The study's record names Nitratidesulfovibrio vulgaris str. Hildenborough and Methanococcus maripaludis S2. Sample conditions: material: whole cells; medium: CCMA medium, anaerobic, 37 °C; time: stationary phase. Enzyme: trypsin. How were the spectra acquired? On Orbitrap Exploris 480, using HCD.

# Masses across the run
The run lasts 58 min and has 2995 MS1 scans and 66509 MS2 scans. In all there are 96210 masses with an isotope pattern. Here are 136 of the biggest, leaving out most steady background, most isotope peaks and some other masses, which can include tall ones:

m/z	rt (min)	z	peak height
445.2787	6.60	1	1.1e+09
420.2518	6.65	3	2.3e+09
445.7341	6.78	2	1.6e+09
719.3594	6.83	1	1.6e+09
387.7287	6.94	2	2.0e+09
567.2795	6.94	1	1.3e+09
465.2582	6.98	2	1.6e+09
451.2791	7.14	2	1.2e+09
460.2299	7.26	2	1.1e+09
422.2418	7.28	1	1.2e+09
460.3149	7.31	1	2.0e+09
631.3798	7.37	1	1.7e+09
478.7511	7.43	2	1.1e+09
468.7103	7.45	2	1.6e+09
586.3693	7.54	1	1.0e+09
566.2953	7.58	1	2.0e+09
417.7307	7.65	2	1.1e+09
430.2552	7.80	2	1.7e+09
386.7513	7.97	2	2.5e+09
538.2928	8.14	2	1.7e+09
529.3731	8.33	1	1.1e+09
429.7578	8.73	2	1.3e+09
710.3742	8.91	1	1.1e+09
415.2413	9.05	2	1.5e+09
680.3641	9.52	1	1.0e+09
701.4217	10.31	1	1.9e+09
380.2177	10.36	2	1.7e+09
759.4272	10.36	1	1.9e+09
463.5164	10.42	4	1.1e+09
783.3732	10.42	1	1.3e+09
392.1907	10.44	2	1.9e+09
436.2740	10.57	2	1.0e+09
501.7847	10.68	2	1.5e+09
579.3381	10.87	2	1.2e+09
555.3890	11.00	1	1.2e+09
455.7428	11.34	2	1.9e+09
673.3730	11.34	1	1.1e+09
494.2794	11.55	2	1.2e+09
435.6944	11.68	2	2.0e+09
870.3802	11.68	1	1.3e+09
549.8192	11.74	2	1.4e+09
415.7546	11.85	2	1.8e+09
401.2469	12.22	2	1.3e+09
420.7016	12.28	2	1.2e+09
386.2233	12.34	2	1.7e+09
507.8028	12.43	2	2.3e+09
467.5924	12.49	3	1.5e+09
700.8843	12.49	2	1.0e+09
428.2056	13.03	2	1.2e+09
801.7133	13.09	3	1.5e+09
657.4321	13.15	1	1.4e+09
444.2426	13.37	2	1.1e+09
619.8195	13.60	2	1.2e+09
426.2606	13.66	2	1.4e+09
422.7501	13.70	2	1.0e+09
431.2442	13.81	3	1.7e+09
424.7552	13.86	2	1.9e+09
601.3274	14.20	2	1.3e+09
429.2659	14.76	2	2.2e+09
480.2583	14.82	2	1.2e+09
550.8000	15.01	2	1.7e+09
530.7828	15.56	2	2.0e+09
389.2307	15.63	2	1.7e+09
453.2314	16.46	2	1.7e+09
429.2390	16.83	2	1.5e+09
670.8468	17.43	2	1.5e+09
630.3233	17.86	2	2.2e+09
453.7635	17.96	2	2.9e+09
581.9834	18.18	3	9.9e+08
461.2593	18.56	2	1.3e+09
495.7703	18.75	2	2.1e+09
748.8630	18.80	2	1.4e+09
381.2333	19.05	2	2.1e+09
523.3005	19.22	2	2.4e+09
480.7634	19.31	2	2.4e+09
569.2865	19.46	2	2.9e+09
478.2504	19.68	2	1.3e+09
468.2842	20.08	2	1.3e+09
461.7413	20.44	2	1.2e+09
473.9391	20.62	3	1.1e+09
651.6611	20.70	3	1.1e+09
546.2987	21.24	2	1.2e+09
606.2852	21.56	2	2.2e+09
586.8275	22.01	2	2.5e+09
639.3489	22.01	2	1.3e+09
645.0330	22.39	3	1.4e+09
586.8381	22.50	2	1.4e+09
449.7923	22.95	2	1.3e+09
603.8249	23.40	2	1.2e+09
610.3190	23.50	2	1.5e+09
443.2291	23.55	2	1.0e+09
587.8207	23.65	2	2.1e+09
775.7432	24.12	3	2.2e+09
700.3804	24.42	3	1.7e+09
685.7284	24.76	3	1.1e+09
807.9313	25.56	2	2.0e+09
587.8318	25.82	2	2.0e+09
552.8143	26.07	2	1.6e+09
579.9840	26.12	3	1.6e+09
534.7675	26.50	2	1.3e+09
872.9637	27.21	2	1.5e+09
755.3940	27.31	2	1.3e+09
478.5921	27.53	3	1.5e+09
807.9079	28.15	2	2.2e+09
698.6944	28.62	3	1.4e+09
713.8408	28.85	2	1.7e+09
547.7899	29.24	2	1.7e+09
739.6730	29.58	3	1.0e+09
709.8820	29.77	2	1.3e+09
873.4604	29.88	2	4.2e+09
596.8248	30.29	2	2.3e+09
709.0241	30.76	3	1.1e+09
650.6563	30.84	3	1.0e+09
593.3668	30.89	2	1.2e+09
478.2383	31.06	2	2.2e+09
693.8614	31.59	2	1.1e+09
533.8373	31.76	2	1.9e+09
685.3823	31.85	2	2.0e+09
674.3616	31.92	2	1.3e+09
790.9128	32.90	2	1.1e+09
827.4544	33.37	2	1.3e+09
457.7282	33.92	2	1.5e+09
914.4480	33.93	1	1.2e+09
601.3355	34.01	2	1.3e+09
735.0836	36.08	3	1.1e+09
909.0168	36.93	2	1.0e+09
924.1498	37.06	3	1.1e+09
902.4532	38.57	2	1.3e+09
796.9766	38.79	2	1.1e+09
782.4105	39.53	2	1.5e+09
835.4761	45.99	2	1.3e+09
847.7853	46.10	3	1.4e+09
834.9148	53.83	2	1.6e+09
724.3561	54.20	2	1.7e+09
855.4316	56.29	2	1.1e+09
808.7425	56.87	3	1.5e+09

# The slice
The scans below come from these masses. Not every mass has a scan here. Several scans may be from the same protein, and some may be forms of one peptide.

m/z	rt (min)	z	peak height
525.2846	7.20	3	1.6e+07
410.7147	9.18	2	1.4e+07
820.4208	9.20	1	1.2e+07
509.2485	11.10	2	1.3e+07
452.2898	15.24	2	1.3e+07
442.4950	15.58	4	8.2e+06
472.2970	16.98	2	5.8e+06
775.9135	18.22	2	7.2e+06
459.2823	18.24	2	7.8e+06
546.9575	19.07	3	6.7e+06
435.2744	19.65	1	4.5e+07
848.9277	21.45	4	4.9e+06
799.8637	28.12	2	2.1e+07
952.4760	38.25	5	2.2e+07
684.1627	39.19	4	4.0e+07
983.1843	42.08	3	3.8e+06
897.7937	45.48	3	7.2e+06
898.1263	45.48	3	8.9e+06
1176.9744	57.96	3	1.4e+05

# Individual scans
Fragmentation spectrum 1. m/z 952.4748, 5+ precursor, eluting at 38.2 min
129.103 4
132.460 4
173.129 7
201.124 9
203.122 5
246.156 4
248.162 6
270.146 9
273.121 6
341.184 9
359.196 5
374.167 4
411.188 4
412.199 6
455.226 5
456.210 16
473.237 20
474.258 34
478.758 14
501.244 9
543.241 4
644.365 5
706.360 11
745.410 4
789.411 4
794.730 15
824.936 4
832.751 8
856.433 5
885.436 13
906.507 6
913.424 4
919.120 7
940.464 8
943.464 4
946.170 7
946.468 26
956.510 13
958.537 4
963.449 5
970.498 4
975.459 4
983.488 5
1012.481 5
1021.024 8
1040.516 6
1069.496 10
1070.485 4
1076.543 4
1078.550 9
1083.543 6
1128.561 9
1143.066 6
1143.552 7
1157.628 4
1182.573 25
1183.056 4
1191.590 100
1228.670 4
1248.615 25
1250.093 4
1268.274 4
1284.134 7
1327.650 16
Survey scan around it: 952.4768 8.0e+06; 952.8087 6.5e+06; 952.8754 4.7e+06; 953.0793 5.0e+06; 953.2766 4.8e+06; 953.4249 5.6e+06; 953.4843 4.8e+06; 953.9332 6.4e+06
Assignment: not identified

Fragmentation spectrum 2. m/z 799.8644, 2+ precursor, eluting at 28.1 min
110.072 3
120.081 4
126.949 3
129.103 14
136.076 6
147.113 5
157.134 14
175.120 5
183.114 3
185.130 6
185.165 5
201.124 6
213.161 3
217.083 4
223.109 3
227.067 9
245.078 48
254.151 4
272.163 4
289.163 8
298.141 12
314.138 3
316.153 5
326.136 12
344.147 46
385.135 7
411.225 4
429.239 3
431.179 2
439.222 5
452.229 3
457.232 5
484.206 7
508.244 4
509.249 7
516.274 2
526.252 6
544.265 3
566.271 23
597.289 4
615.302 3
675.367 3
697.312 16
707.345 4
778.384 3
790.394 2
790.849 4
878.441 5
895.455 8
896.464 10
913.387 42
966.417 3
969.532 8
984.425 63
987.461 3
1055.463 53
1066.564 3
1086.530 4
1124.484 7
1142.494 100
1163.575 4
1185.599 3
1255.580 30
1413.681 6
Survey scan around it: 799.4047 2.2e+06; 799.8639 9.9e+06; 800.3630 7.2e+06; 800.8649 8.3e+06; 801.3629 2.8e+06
Assignment: EDVLSAADTMGGYGGR
Conf.: 0.99
From: TonB family protein (DVU_3102, Q726K5, Nitratidesulfovibrio vulgaris)
Interpreted peaks:
136.076,immonium Y
175.120,y1
183.114,int LS-H2O
185.165,int VL-CO
201.124,int LS
213.161,int VL
217.083,a2
227.067,b2-H2O
245.078,b2
254.151,int LSA-H2O
272.163,int LSA
289.163,y3
316.153,a3
326.136,b3-H2O
344.147,b3
429.239,a4
439.222,b4-H2O
452.229,y4
457.232,b4
484.206,y10-NH3++
509.249,y5
526.252,b5-H2O
544.265,b5
566.271,y6
597.289,b6-H2O
615.302,b6
697.312,y7
913.387,y9
966.417,y10-H2O
984.425,y10
1055.463,y11
1124.484,y12-H2O
1142.494,y12
1255.580,y13

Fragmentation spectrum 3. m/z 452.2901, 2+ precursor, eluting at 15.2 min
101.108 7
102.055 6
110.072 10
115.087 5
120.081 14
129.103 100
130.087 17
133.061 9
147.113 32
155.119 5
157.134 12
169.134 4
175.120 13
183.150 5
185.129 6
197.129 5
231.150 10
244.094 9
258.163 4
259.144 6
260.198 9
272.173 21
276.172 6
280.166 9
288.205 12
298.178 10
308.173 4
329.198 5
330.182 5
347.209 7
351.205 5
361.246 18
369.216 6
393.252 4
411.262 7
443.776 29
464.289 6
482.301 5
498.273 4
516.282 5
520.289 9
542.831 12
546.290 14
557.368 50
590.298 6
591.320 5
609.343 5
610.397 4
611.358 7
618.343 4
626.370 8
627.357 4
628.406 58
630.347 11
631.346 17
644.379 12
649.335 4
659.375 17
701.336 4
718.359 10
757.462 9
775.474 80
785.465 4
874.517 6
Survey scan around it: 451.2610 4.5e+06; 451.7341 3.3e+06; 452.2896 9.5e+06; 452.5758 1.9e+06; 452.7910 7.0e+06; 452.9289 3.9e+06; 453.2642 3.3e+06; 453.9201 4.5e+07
Assignment: KFAPVTIK
Conf.: 0.99
From: PSP1 C-terminal domain-containing protein (DVU_2057, Q72AE0, Nitratidesulfovibrio vulgaris)
Interpreted peaks:
101.108,a1
120.081,immonium F
129.103,y1-H2O
130.087,y1-NH3
147.113,y1
169.134,int PV-CO
197.129,int PV
258.163,b2-H2O
259.144,b2-NH3
260.198,y2
272.173,b5++
276.172,b2
280.166,int PVT-H2O
298.178,int PVT
329.198,b3-H2O
330.182,b3-NH3
347.209,b3
361.246,y3
369.216,int APVT
411.262,int PVTI
443.776,p-NH3++
557.368,y5
610.397,y6-H2O
626.370,b6-H2O
627.357,b6-NH3
628.406,y6
644.379,b6
757.462,b7
775.474,y7

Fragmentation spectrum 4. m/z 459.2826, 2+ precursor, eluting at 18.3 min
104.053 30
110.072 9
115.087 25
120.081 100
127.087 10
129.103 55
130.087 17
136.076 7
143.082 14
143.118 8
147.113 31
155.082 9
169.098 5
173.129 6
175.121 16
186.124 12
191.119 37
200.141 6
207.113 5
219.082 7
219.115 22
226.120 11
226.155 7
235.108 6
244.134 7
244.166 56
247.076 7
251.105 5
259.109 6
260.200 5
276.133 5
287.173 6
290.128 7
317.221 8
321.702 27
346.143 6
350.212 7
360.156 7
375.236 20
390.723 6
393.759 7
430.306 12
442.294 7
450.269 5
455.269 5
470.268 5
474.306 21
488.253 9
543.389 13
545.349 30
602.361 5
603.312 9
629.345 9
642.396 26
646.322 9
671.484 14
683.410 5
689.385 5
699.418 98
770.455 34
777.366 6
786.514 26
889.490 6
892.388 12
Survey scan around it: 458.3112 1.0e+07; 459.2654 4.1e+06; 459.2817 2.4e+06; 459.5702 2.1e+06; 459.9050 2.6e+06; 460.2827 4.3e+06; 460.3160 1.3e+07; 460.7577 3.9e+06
Assignment: MDKILGIK
Conf.: 0.99
From: PSP1 C-terminal domain-containing protein (DVU_2057, Q72AE0, Nitratidesulfovibrio vulgaris)
Interpreted peaks:
104.053,immonium M
129.103,y1-H2O
130.087,y1-NH3
147.113,y1
219.082,a2
247.076,b2
260.200,y2
317.221,y3
393.759,y7++
430.306,y4
450.269,p-H2O++
488.253,b4
543.389,y5
671.484,y6
786.514,y7

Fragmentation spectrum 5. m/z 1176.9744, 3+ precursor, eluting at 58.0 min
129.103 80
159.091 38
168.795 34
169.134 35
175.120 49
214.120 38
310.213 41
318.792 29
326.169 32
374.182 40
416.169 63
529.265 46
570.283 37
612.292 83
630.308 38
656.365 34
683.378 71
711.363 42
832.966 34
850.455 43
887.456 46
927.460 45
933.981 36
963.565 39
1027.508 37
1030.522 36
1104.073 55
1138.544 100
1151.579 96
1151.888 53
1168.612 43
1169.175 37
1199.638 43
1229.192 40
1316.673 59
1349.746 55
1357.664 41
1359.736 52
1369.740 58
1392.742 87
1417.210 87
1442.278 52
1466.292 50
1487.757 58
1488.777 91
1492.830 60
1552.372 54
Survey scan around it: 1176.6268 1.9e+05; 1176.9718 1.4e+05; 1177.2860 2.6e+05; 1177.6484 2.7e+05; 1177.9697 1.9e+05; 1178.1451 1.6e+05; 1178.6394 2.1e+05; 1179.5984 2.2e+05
Assignment: unknown

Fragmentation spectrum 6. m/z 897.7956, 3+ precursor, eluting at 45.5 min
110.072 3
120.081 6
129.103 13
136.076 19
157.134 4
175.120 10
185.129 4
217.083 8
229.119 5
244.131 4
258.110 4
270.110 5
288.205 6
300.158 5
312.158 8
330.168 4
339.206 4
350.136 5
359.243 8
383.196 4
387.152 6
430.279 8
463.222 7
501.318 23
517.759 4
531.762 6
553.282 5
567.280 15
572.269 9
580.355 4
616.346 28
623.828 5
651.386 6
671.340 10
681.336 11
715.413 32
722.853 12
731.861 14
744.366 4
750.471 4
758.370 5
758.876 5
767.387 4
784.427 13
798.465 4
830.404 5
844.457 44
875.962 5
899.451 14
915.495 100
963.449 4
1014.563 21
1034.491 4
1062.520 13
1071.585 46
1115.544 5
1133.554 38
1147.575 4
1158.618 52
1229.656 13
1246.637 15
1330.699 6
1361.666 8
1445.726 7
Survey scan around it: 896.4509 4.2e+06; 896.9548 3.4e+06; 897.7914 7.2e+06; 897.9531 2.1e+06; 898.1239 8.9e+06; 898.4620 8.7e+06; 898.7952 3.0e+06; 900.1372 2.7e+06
Assignment: VGDDGKVLDYAIDTASGVAEVDAAALR
Conf.: 0.99
From: TonB family protein (DVU_3102, Q726K5, Nitratidesulfovibrio vulgaris)
Interpreted peaks:
129.103,a2
136.076,immonium Y
157.134,int AI-CO
175.120,y1
185.129,int AI
217.083,int DT
229.119,int LD
244.131,a3
258.110,int DAA
288.205,y2
300.158,int AID
312.158,int IDT-H2O
330.168,int IDT
350.136,int DYA
359.243,y3
387.152,b4
430.279,y4
463.222,int LDYA
501.318,y5
531.762,b10++
567.280,b11++
572.269,b6
616.346,y6
623.828,b12++
671.340,b7
681.336,b13++
715.413,y7
722.853,b14-H2O++
731.861,b14++
758.370,b15-H2O++
758.876,b15-H2O++ 13C
767.387,b15++
784.427,b8
830.404,b17-H2O++
844.457,y8
899.451,b9
915.495,y9
1014.563,y10
1062.520,b10
1071.585,y11
1115.544,b11-H2O
1133.554,b11
1158.618,y12
1229.656,y13
1246.637,b12
1330.699,y14
1361.666,b13
1445.726,y15

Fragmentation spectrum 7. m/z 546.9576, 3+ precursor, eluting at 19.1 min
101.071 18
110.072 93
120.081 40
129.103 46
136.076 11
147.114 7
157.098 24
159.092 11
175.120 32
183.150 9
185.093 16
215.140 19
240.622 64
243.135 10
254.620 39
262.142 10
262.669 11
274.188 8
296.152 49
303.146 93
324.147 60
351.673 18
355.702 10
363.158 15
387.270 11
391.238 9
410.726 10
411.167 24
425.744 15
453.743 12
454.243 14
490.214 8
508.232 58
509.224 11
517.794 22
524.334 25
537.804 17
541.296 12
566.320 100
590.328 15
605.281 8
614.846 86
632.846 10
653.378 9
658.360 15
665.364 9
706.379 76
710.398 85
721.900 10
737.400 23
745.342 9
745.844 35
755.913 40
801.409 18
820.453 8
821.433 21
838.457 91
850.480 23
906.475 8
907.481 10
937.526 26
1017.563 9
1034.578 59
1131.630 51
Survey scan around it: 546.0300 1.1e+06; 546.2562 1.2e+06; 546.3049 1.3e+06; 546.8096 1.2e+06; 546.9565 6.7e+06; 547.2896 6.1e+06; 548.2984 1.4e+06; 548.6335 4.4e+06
Assignment: HWSPPPVQGEHLVR
Conf.: 0.99
From: TonB family protein (DVU_3102, Q726K5, Nitratidesulfovibrio vulgaris)
Interpreted peaks:
101.071,immonium Q
110.072,immonium H
157.098,int SP-CO
159.092,immonium W
175.120,y1
185.093,int SP
254.620,b4++
262.669,y4++
274.188,y2
296.152,a2
303.146,b5++
324.147,b2
351.673,b6++
355.702,y6++
387.270,y3
391.238,int PPPV
410.726,y7-H2O++
508.232,b4
517.794,y9++
524.334,y4
566.320,y10++
605.281,b5
614.846,y11++
653.378,y5
658.360,y12++
710.398,y6
801.409,b7
820.453,y7-H2O
821.433,y7-NH3
838.457,y7
937.526,y8
1034.578,y9
1131.630,y10

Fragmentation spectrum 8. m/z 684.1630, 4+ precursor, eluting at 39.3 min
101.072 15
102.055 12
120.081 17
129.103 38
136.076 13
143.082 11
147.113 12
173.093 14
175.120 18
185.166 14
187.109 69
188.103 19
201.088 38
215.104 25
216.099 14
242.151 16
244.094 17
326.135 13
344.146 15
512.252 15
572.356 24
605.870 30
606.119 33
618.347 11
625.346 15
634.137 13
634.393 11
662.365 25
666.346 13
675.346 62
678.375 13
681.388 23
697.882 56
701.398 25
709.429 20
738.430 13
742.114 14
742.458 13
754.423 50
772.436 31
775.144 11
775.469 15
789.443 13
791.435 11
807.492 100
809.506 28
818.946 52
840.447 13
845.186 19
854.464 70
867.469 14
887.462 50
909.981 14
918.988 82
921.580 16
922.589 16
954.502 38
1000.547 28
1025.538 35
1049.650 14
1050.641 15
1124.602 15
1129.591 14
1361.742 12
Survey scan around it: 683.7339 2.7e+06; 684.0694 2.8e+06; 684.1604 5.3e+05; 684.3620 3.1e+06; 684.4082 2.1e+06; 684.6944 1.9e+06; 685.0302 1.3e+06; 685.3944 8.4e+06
Assignment: none found
A peptide near this m/z would explain some peaks: KLPAGEIVLQLDAEANVLR (3+, m/z 683.73): y1 175.120, y5 572.356, y6 701.398, b7 709.429, y7 772.436, y8 887.462, b9 921.580, y9 1000.547

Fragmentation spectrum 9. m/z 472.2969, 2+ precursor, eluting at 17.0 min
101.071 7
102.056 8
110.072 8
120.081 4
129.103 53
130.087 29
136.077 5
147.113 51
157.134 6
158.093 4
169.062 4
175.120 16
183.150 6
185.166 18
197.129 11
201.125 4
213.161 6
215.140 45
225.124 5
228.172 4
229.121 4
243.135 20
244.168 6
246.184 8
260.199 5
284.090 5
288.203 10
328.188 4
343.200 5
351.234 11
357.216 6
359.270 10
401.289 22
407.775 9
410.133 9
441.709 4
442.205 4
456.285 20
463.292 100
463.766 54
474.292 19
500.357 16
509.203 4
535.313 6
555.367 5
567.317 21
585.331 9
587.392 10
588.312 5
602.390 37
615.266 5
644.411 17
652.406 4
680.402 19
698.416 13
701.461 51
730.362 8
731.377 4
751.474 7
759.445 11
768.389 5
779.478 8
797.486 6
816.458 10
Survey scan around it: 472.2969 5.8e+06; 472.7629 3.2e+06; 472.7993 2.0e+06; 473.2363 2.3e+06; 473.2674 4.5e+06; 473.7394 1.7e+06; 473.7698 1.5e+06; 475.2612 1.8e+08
Assignment: ELVKDLVK
Conf.: 0.99
From: PSP1 C-terminal domain-containing protein (DVU_2057, Q72AE0, Nitratidesulfovibrio vulgaris)
Interpreted peaks:
102.056,a1
129.103,y1-H2O
130.087,y1-NH3
147.113,y1
185.166,int LV-CO
201.125,int DL-CO
213.161,int LV
215.140,a2
225.124,b2-H2O
228.172,y2-H2O
229.121,int DL
243.135,b2
246.184,y2
328.188,int DLV
343.200,int VKD
351.234,y6++
357.216,int KDL
359.270,y3
407.775,y7++
456.285,y4-H2O
463.292,p-H2O++
474.292,y4
567.317,b5-H2O
585.331,b5
602.390,y5
680.402,b6-H2O
698.416,b6
701.461,y6
779.478,b7-H2O
797.486,b7

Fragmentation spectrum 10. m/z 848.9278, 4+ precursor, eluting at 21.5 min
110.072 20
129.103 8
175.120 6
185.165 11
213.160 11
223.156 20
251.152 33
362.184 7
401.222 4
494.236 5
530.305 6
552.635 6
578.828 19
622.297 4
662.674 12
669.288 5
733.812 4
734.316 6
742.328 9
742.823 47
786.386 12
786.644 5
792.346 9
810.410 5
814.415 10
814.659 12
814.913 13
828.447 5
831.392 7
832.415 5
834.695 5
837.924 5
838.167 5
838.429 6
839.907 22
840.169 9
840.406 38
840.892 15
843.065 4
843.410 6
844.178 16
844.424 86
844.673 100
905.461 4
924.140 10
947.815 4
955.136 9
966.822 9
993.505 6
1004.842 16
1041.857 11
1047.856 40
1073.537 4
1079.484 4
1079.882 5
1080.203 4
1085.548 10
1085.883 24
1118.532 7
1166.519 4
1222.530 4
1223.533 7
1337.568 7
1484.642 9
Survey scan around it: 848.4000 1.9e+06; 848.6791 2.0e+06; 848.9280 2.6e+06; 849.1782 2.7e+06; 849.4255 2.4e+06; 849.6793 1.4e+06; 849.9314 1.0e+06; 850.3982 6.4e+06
Assignment: no peptide assigned

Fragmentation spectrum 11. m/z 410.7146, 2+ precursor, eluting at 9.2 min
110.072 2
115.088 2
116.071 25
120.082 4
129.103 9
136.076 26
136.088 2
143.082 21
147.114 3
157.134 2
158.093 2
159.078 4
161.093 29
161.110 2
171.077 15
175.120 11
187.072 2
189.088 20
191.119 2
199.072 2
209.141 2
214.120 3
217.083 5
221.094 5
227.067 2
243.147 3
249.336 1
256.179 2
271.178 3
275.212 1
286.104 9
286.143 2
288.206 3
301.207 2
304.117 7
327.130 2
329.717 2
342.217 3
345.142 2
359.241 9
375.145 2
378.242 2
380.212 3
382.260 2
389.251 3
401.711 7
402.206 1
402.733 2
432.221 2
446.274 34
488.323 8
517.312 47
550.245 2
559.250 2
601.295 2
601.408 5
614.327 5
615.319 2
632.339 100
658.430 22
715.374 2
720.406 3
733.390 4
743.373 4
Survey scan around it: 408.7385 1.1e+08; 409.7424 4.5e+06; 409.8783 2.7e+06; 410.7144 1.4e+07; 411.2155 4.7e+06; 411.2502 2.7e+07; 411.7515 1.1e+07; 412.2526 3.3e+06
Assignment: STDASALR
Conf.: 0.99
From: PSP1 C-terminal domain-containing protein (DVU_2057, Q72AE0, Nitratidesulfovibrio vulgaris)
Interpreted peaks:
158.093,y1-NH3
159.078,int AS
161.093,a2
171.077,b2-H2O
175.120,y1
187.072,int DA
189.088,b2
199.072,int TD-H2O
217.083,int TD
271.178,y2-NH3
286.104,b3-H2O
288.206,y2
304.117,b3
342.217,y3-NH3
345.142,int DASA
359.241,y3
401.711,p-H2O++
446.274,y4
517.312,y5
614.327,y6-H2O
615.319,y6-NH3
632.339,y6
715.374,y7-H2O
733.390,y7
Looks chimeric with: YGLVNKK (2+, m/z 411.25): y1 147.114, b2 221.094, y3 389.251, y4 488.323, y5 601.408, y6 658.430

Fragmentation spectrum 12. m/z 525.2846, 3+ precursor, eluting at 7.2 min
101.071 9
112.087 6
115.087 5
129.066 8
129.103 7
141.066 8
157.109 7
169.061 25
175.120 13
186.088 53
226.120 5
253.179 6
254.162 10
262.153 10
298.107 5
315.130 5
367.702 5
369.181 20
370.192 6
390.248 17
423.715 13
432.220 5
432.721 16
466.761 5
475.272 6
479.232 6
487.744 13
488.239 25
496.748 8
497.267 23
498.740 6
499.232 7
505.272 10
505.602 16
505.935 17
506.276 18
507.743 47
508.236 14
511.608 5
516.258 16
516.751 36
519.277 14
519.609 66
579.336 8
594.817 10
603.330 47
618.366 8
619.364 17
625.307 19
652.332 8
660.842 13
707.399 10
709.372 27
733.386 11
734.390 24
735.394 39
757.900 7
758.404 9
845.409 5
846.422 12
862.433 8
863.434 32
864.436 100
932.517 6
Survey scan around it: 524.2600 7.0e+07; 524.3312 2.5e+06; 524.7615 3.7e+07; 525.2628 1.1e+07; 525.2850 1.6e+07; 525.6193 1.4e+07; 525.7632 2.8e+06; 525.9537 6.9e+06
Assignment: RPDQQPQQARPPR
Conf.: 0.90
From: PSP1 C-terminal domain-containing protein (DVU_2057, Q72AE0, Nitratidesulfovibrio vulgaris)
Interpreted peaks:
101.071,immonium Q
112.087,immonium R-NH3
157.109,y1-H2O
175.120,y1
254.162,b2
466.761,y8-NH3++
475.272,y8++
479.232,b4-H2O
516.258,b9-H2O++
516.751,b9-NH3++
519.277,p-H2O+++
519.609,p-NH3+++
579.336,y5-NH3
594.817,y10-NH3++
603.330,y10++
625.307,b5
652.332,y11-NH3++
660.842,y11++
707.399,y6-NH3
709.372,y12++
932.517,y8-NH3
Looks chimeric with: GQEDLDKSR (2+, m/z 524.26): b2 186.088, y2 262.153, b3 315.130, y3 390.248, y4 505.272, y6 733.386, y7 862.433

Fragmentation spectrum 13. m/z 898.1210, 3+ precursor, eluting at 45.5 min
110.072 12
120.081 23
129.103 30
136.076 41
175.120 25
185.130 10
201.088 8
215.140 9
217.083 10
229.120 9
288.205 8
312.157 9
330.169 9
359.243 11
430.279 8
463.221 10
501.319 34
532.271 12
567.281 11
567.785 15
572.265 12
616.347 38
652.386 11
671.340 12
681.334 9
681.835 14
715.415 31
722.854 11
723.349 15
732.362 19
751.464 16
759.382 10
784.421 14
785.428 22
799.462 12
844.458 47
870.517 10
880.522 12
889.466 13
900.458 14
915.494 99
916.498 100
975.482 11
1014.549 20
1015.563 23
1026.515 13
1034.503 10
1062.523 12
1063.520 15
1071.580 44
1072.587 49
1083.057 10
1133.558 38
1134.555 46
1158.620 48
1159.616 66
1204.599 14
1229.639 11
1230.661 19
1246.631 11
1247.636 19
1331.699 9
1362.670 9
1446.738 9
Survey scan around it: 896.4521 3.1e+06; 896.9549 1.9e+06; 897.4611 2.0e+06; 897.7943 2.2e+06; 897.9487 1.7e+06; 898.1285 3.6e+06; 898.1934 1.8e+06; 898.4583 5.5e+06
Assignment: VGDDGKVLDYAIDTASGVAEVDAAALR picked at isotope +1
Conf.: 0.99
From: TonB family protein (DVU_3102, Q726K5, Nitratidesulfovibrio vulgaris)
Interpreted peaks:
129.103,a2
136.076,immonium Y
175.120,y1
185.130,int AI
201.088,int AE
217.083,int DT
229.120,int LD
288.205,y2
312.157,int IDT-H2O
330.169,int IDT
359.243,y3
430.279,y4
463.221,int LDYA
501.319,y5
567.281,b11++
567.785,b11++ 13C
572.265,b6
616.347,y6
671.340,b7
681.334,b13++
681.835,b13++ 13C
715.415,y7
722.854,b14-H2O++
723.349,b14-NH3++
784.421,b8
785.428,b8 13C
844.458,y8
915.494,y9
916.498,y9 13C
1014.549,y10
1062.523,b10
1063.520,b10 13C
1071.580,y11
1072.587,y11 13C
1133.558,b11
1134.555,b11 13C
1158.620,y12
1159.616,y12 13C
1229.639,y13
1246.631,b12
1247.636,b12 13C

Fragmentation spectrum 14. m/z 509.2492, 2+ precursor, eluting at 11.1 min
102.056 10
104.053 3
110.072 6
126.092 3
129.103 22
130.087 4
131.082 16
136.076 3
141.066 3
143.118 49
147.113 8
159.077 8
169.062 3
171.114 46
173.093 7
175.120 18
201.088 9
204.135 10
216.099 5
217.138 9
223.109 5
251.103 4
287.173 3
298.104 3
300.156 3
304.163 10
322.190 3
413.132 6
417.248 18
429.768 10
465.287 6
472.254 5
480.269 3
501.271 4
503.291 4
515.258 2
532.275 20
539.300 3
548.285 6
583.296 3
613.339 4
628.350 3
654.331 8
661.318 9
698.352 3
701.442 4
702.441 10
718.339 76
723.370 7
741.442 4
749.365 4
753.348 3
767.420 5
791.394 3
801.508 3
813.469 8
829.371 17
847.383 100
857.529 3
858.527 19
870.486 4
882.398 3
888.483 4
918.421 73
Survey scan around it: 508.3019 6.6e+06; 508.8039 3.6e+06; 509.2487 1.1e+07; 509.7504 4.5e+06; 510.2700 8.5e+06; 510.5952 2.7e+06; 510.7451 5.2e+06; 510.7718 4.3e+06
Assignment: VAEGEDLER
Conf.: 0.99
From: PSP1 C-terminal domain-containing protein (DVU_2057, Q72AE0, Nitratidesulfovibrio vulgaris)
Interpreted peaks:
102.056,immonium E
143.118,a2
171.114,b2
173.093,int AE-CO
175.120,y1
201.088,int AE
300.156,b3
304.163,y2
417.248,y3
532.275,y4
661.318,y5
718.339,y6
829.371,y7-H2O
847.383,y7
918.421,y8

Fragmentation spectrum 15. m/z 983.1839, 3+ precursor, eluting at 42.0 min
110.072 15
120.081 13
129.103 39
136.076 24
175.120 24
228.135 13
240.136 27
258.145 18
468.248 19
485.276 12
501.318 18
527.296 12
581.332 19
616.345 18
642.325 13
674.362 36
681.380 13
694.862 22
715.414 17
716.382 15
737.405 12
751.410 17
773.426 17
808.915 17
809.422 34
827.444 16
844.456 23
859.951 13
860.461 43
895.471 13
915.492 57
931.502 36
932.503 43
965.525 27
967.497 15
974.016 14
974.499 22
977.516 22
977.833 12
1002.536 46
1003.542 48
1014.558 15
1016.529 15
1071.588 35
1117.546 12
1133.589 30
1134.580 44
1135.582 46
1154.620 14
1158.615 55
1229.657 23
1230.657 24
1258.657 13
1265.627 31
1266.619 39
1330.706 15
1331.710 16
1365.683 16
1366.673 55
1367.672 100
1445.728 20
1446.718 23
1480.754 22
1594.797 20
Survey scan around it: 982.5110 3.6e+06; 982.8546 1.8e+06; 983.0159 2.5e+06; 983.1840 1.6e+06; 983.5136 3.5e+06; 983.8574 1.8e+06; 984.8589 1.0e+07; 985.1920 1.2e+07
Assignment: VRVGDDGKVLDYAIDTASGVAEVDAAALR picked at isotope +1
Conf.: 0.99
From: TonB family protein (DVU_3102, Q726K5, Nitratidesulfovibrio vulgaris)
Interpreted peaks:
120.081,b2-NH3++
136.076,immonium Y
175.120,y1
228.135,int GVA
501.318,y5
527.296,b5
616.345,y6
642.325,b6
694.862,b13++
715.414,y7
751.410,b14++
808.915,b15++
809.422,b8-H2O
827.444,b8
844.456,y8
915.492,y9
1014.558,y10
1016.529,b20++
1071.588,y11
1154.620,b11
1158.615,y12
1229.657,y13
1230.657,y13 13C
1330.706,y14
1331.710,y14 13C
1445.728,y15

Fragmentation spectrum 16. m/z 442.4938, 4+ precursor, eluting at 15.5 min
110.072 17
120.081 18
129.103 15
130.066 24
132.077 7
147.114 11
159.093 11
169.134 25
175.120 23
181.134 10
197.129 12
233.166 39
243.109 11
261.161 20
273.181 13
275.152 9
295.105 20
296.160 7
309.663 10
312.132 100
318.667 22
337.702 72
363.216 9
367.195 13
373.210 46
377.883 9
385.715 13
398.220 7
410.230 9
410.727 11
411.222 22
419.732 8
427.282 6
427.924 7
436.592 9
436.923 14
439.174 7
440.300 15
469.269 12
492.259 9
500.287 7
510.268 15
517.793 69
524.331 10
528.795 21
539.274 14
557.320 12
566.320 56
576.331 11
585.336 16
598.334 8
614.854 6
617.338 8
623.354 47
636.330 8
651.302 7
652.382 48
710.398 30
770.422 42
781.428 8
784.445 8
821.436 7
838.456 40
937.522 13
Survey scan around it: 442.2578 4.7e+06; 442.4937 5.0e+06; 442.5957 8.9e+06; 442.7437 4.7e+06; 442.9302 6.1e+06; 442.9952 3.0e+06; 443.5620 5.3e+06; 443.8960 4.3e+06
Relative to scan 7, this peptide measures about 128.10 Da heavier. Recurring here: that scan's y1, y4, y6, y7, y8, y9++, y10++ and y11++. Shifted by that mass, divided by the ion's charge: scan 7's b4 to 636.330 (b5 here), b4++ to 318.667 (b5++ here), b5++ to 367.195 (b6++ here).
Assignment: KHWSPPPVQGEHLVR
Conf.: 0.99
From: TonB family protein (DVU_3102, Q726K5, Nitratidesulfovibrio vulgaris)
Interpreted peaks:
110.072,immonium H
159.093,immonium W
175.120,y1
309.663,b5-H2O++
318.667,b5++
367.195,b6++
377.883,y10+++
410.230,y11+++
410.727,y7-H2O++
411.222,y7-NH3++
419.732,y7++
469.269,y8++
517.793,y9++
524.331,y4
539.274,b4
557.320,y10-H2O++
566.320,y10++
614.854,y11++
636.330,b5
710.398,y6
821.436,y7-NH3
838.456,y7
937.522,y8

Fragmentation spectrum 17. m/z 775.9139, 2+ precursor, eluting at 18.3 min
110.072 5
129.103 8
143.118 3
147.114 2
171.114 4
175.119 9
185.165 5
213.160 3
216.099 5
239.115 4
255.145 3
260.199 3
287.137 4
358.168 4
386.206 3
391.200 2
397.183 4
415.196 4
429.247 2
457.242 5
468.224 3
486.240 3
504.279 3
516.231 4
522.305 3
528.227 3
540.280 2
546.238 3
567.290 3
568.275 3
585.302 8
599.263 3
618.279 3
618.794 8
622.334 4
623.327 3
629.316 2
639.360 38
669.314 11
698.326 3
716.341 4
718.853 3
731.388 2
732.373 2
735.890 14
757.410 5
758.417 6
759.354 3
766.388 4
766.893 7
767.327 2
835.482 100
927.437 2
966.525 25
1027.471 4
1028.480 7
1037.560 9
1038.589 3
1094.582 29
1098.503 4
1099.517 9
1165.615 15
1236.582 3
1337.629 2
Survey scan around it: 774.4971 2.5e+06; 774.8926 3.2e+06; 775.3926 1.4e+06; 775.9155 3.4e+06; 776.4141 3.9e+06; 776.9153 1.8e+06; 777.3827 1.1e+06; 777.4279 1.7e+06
Assignment: AVSQAGAMPVPPAGAAR
Conf.: 0.99
From: TonB family protein (DVU_3102, Q726K5, Nitratidesulfovibrio vulgaris)
Interpreted peaks:
143.118,a2
171.114,b2
175.119,y1
216.099,int SQ
287.137,int SQA
386.206,b4
429.247,a5
457.242,b5
567.290,b7-H2O
568.275,b7-NH3
585.302,b7
622.334,y7-NH3
639.360,y7
698.326,b8-H2O
716.341,b8
731.388,y16-H2O++
835.482,y9
966.525,y10
1037.560,y11
1094.582,y12
1165.615,y13

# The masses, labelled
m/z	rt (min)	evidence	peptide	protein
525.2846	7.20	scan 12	RPDQQPQQARPPR	PSP1 C-terminal domain-containing protein (Q72AE0)
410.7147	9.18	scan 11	STDASALR	PSP1 C-terminal domain-containing protein (Q72AE0)
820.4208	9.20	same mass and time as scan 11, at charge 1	STDASALR	PSP1 C-terminal domain-containing protein (Q72AE0)
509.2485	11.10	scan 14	VAEGEDLER	PSP1 C-terminal domain-containing protein (Q72AE0)
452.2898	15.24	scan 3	KFAPVTIK	PSP1 C-terminal domain-containing protein (Q72AE0)
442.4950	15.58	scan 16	KHWSPPPVQGEHLVR	TonB family protein (Q726K5)
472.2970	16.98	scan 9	ELVKDLVK	PSP1 C-terminal domain-containing protein (Q72AE0)
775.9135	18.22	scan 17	AVSQAGAMPVPPAGAAR	TonB family protein (Q726K5)
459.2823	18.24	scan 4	MDKILGIK	PSP1 C-terminal domain-containing protein (Q72AE0)
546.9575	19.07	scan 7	HWSPPPVQGEHLVR	TonB family protein (Q726K5)
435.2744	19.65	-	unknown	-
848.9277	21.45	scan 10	unknown	-
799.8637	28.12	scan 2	EDVLSAADTMGGYGGR	TonB family protein (Q726K5)
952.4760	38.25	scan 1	unknown	-
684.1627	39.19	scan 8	unknown	-
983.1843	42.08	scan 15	VRVGDDGKVLDYAIDTASGVAEVDAAALR picked at isotope +1	TonB family protein (Q726K5)
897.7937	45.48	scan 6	VGDDGKVLDYAIDTASGVAEVDAAALR	TonB family protein (Q726K5)
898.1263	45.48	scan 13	VGDDGKVLDYAIDTASGVAEVDAAALR picked at isotope +1	TonB family protein (Q726K5)
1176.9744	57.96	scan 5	unknown	-

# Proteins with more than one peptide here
- Scans 2, 6, 7, 13, 15, 16 and 17: 6 peptides of TonB family protein (DVU_3102, Q726K5, Nitratidesulfovibrio vulgaris). These scans cover residues 3-18, 121-135 and 138-183 of its 195 residues.
- Scans 3, 4, 9, 11, 12 and 14: 6 peptides of PSP1 C-terminal domain-containing protein (DVU_2057, Q72AE0, Nitratidesulfovibrio vulgaris). These scans cover residues 1-8, 66-74, 128-135, 173-180, 269-281 and 460-467 of its 487 residues.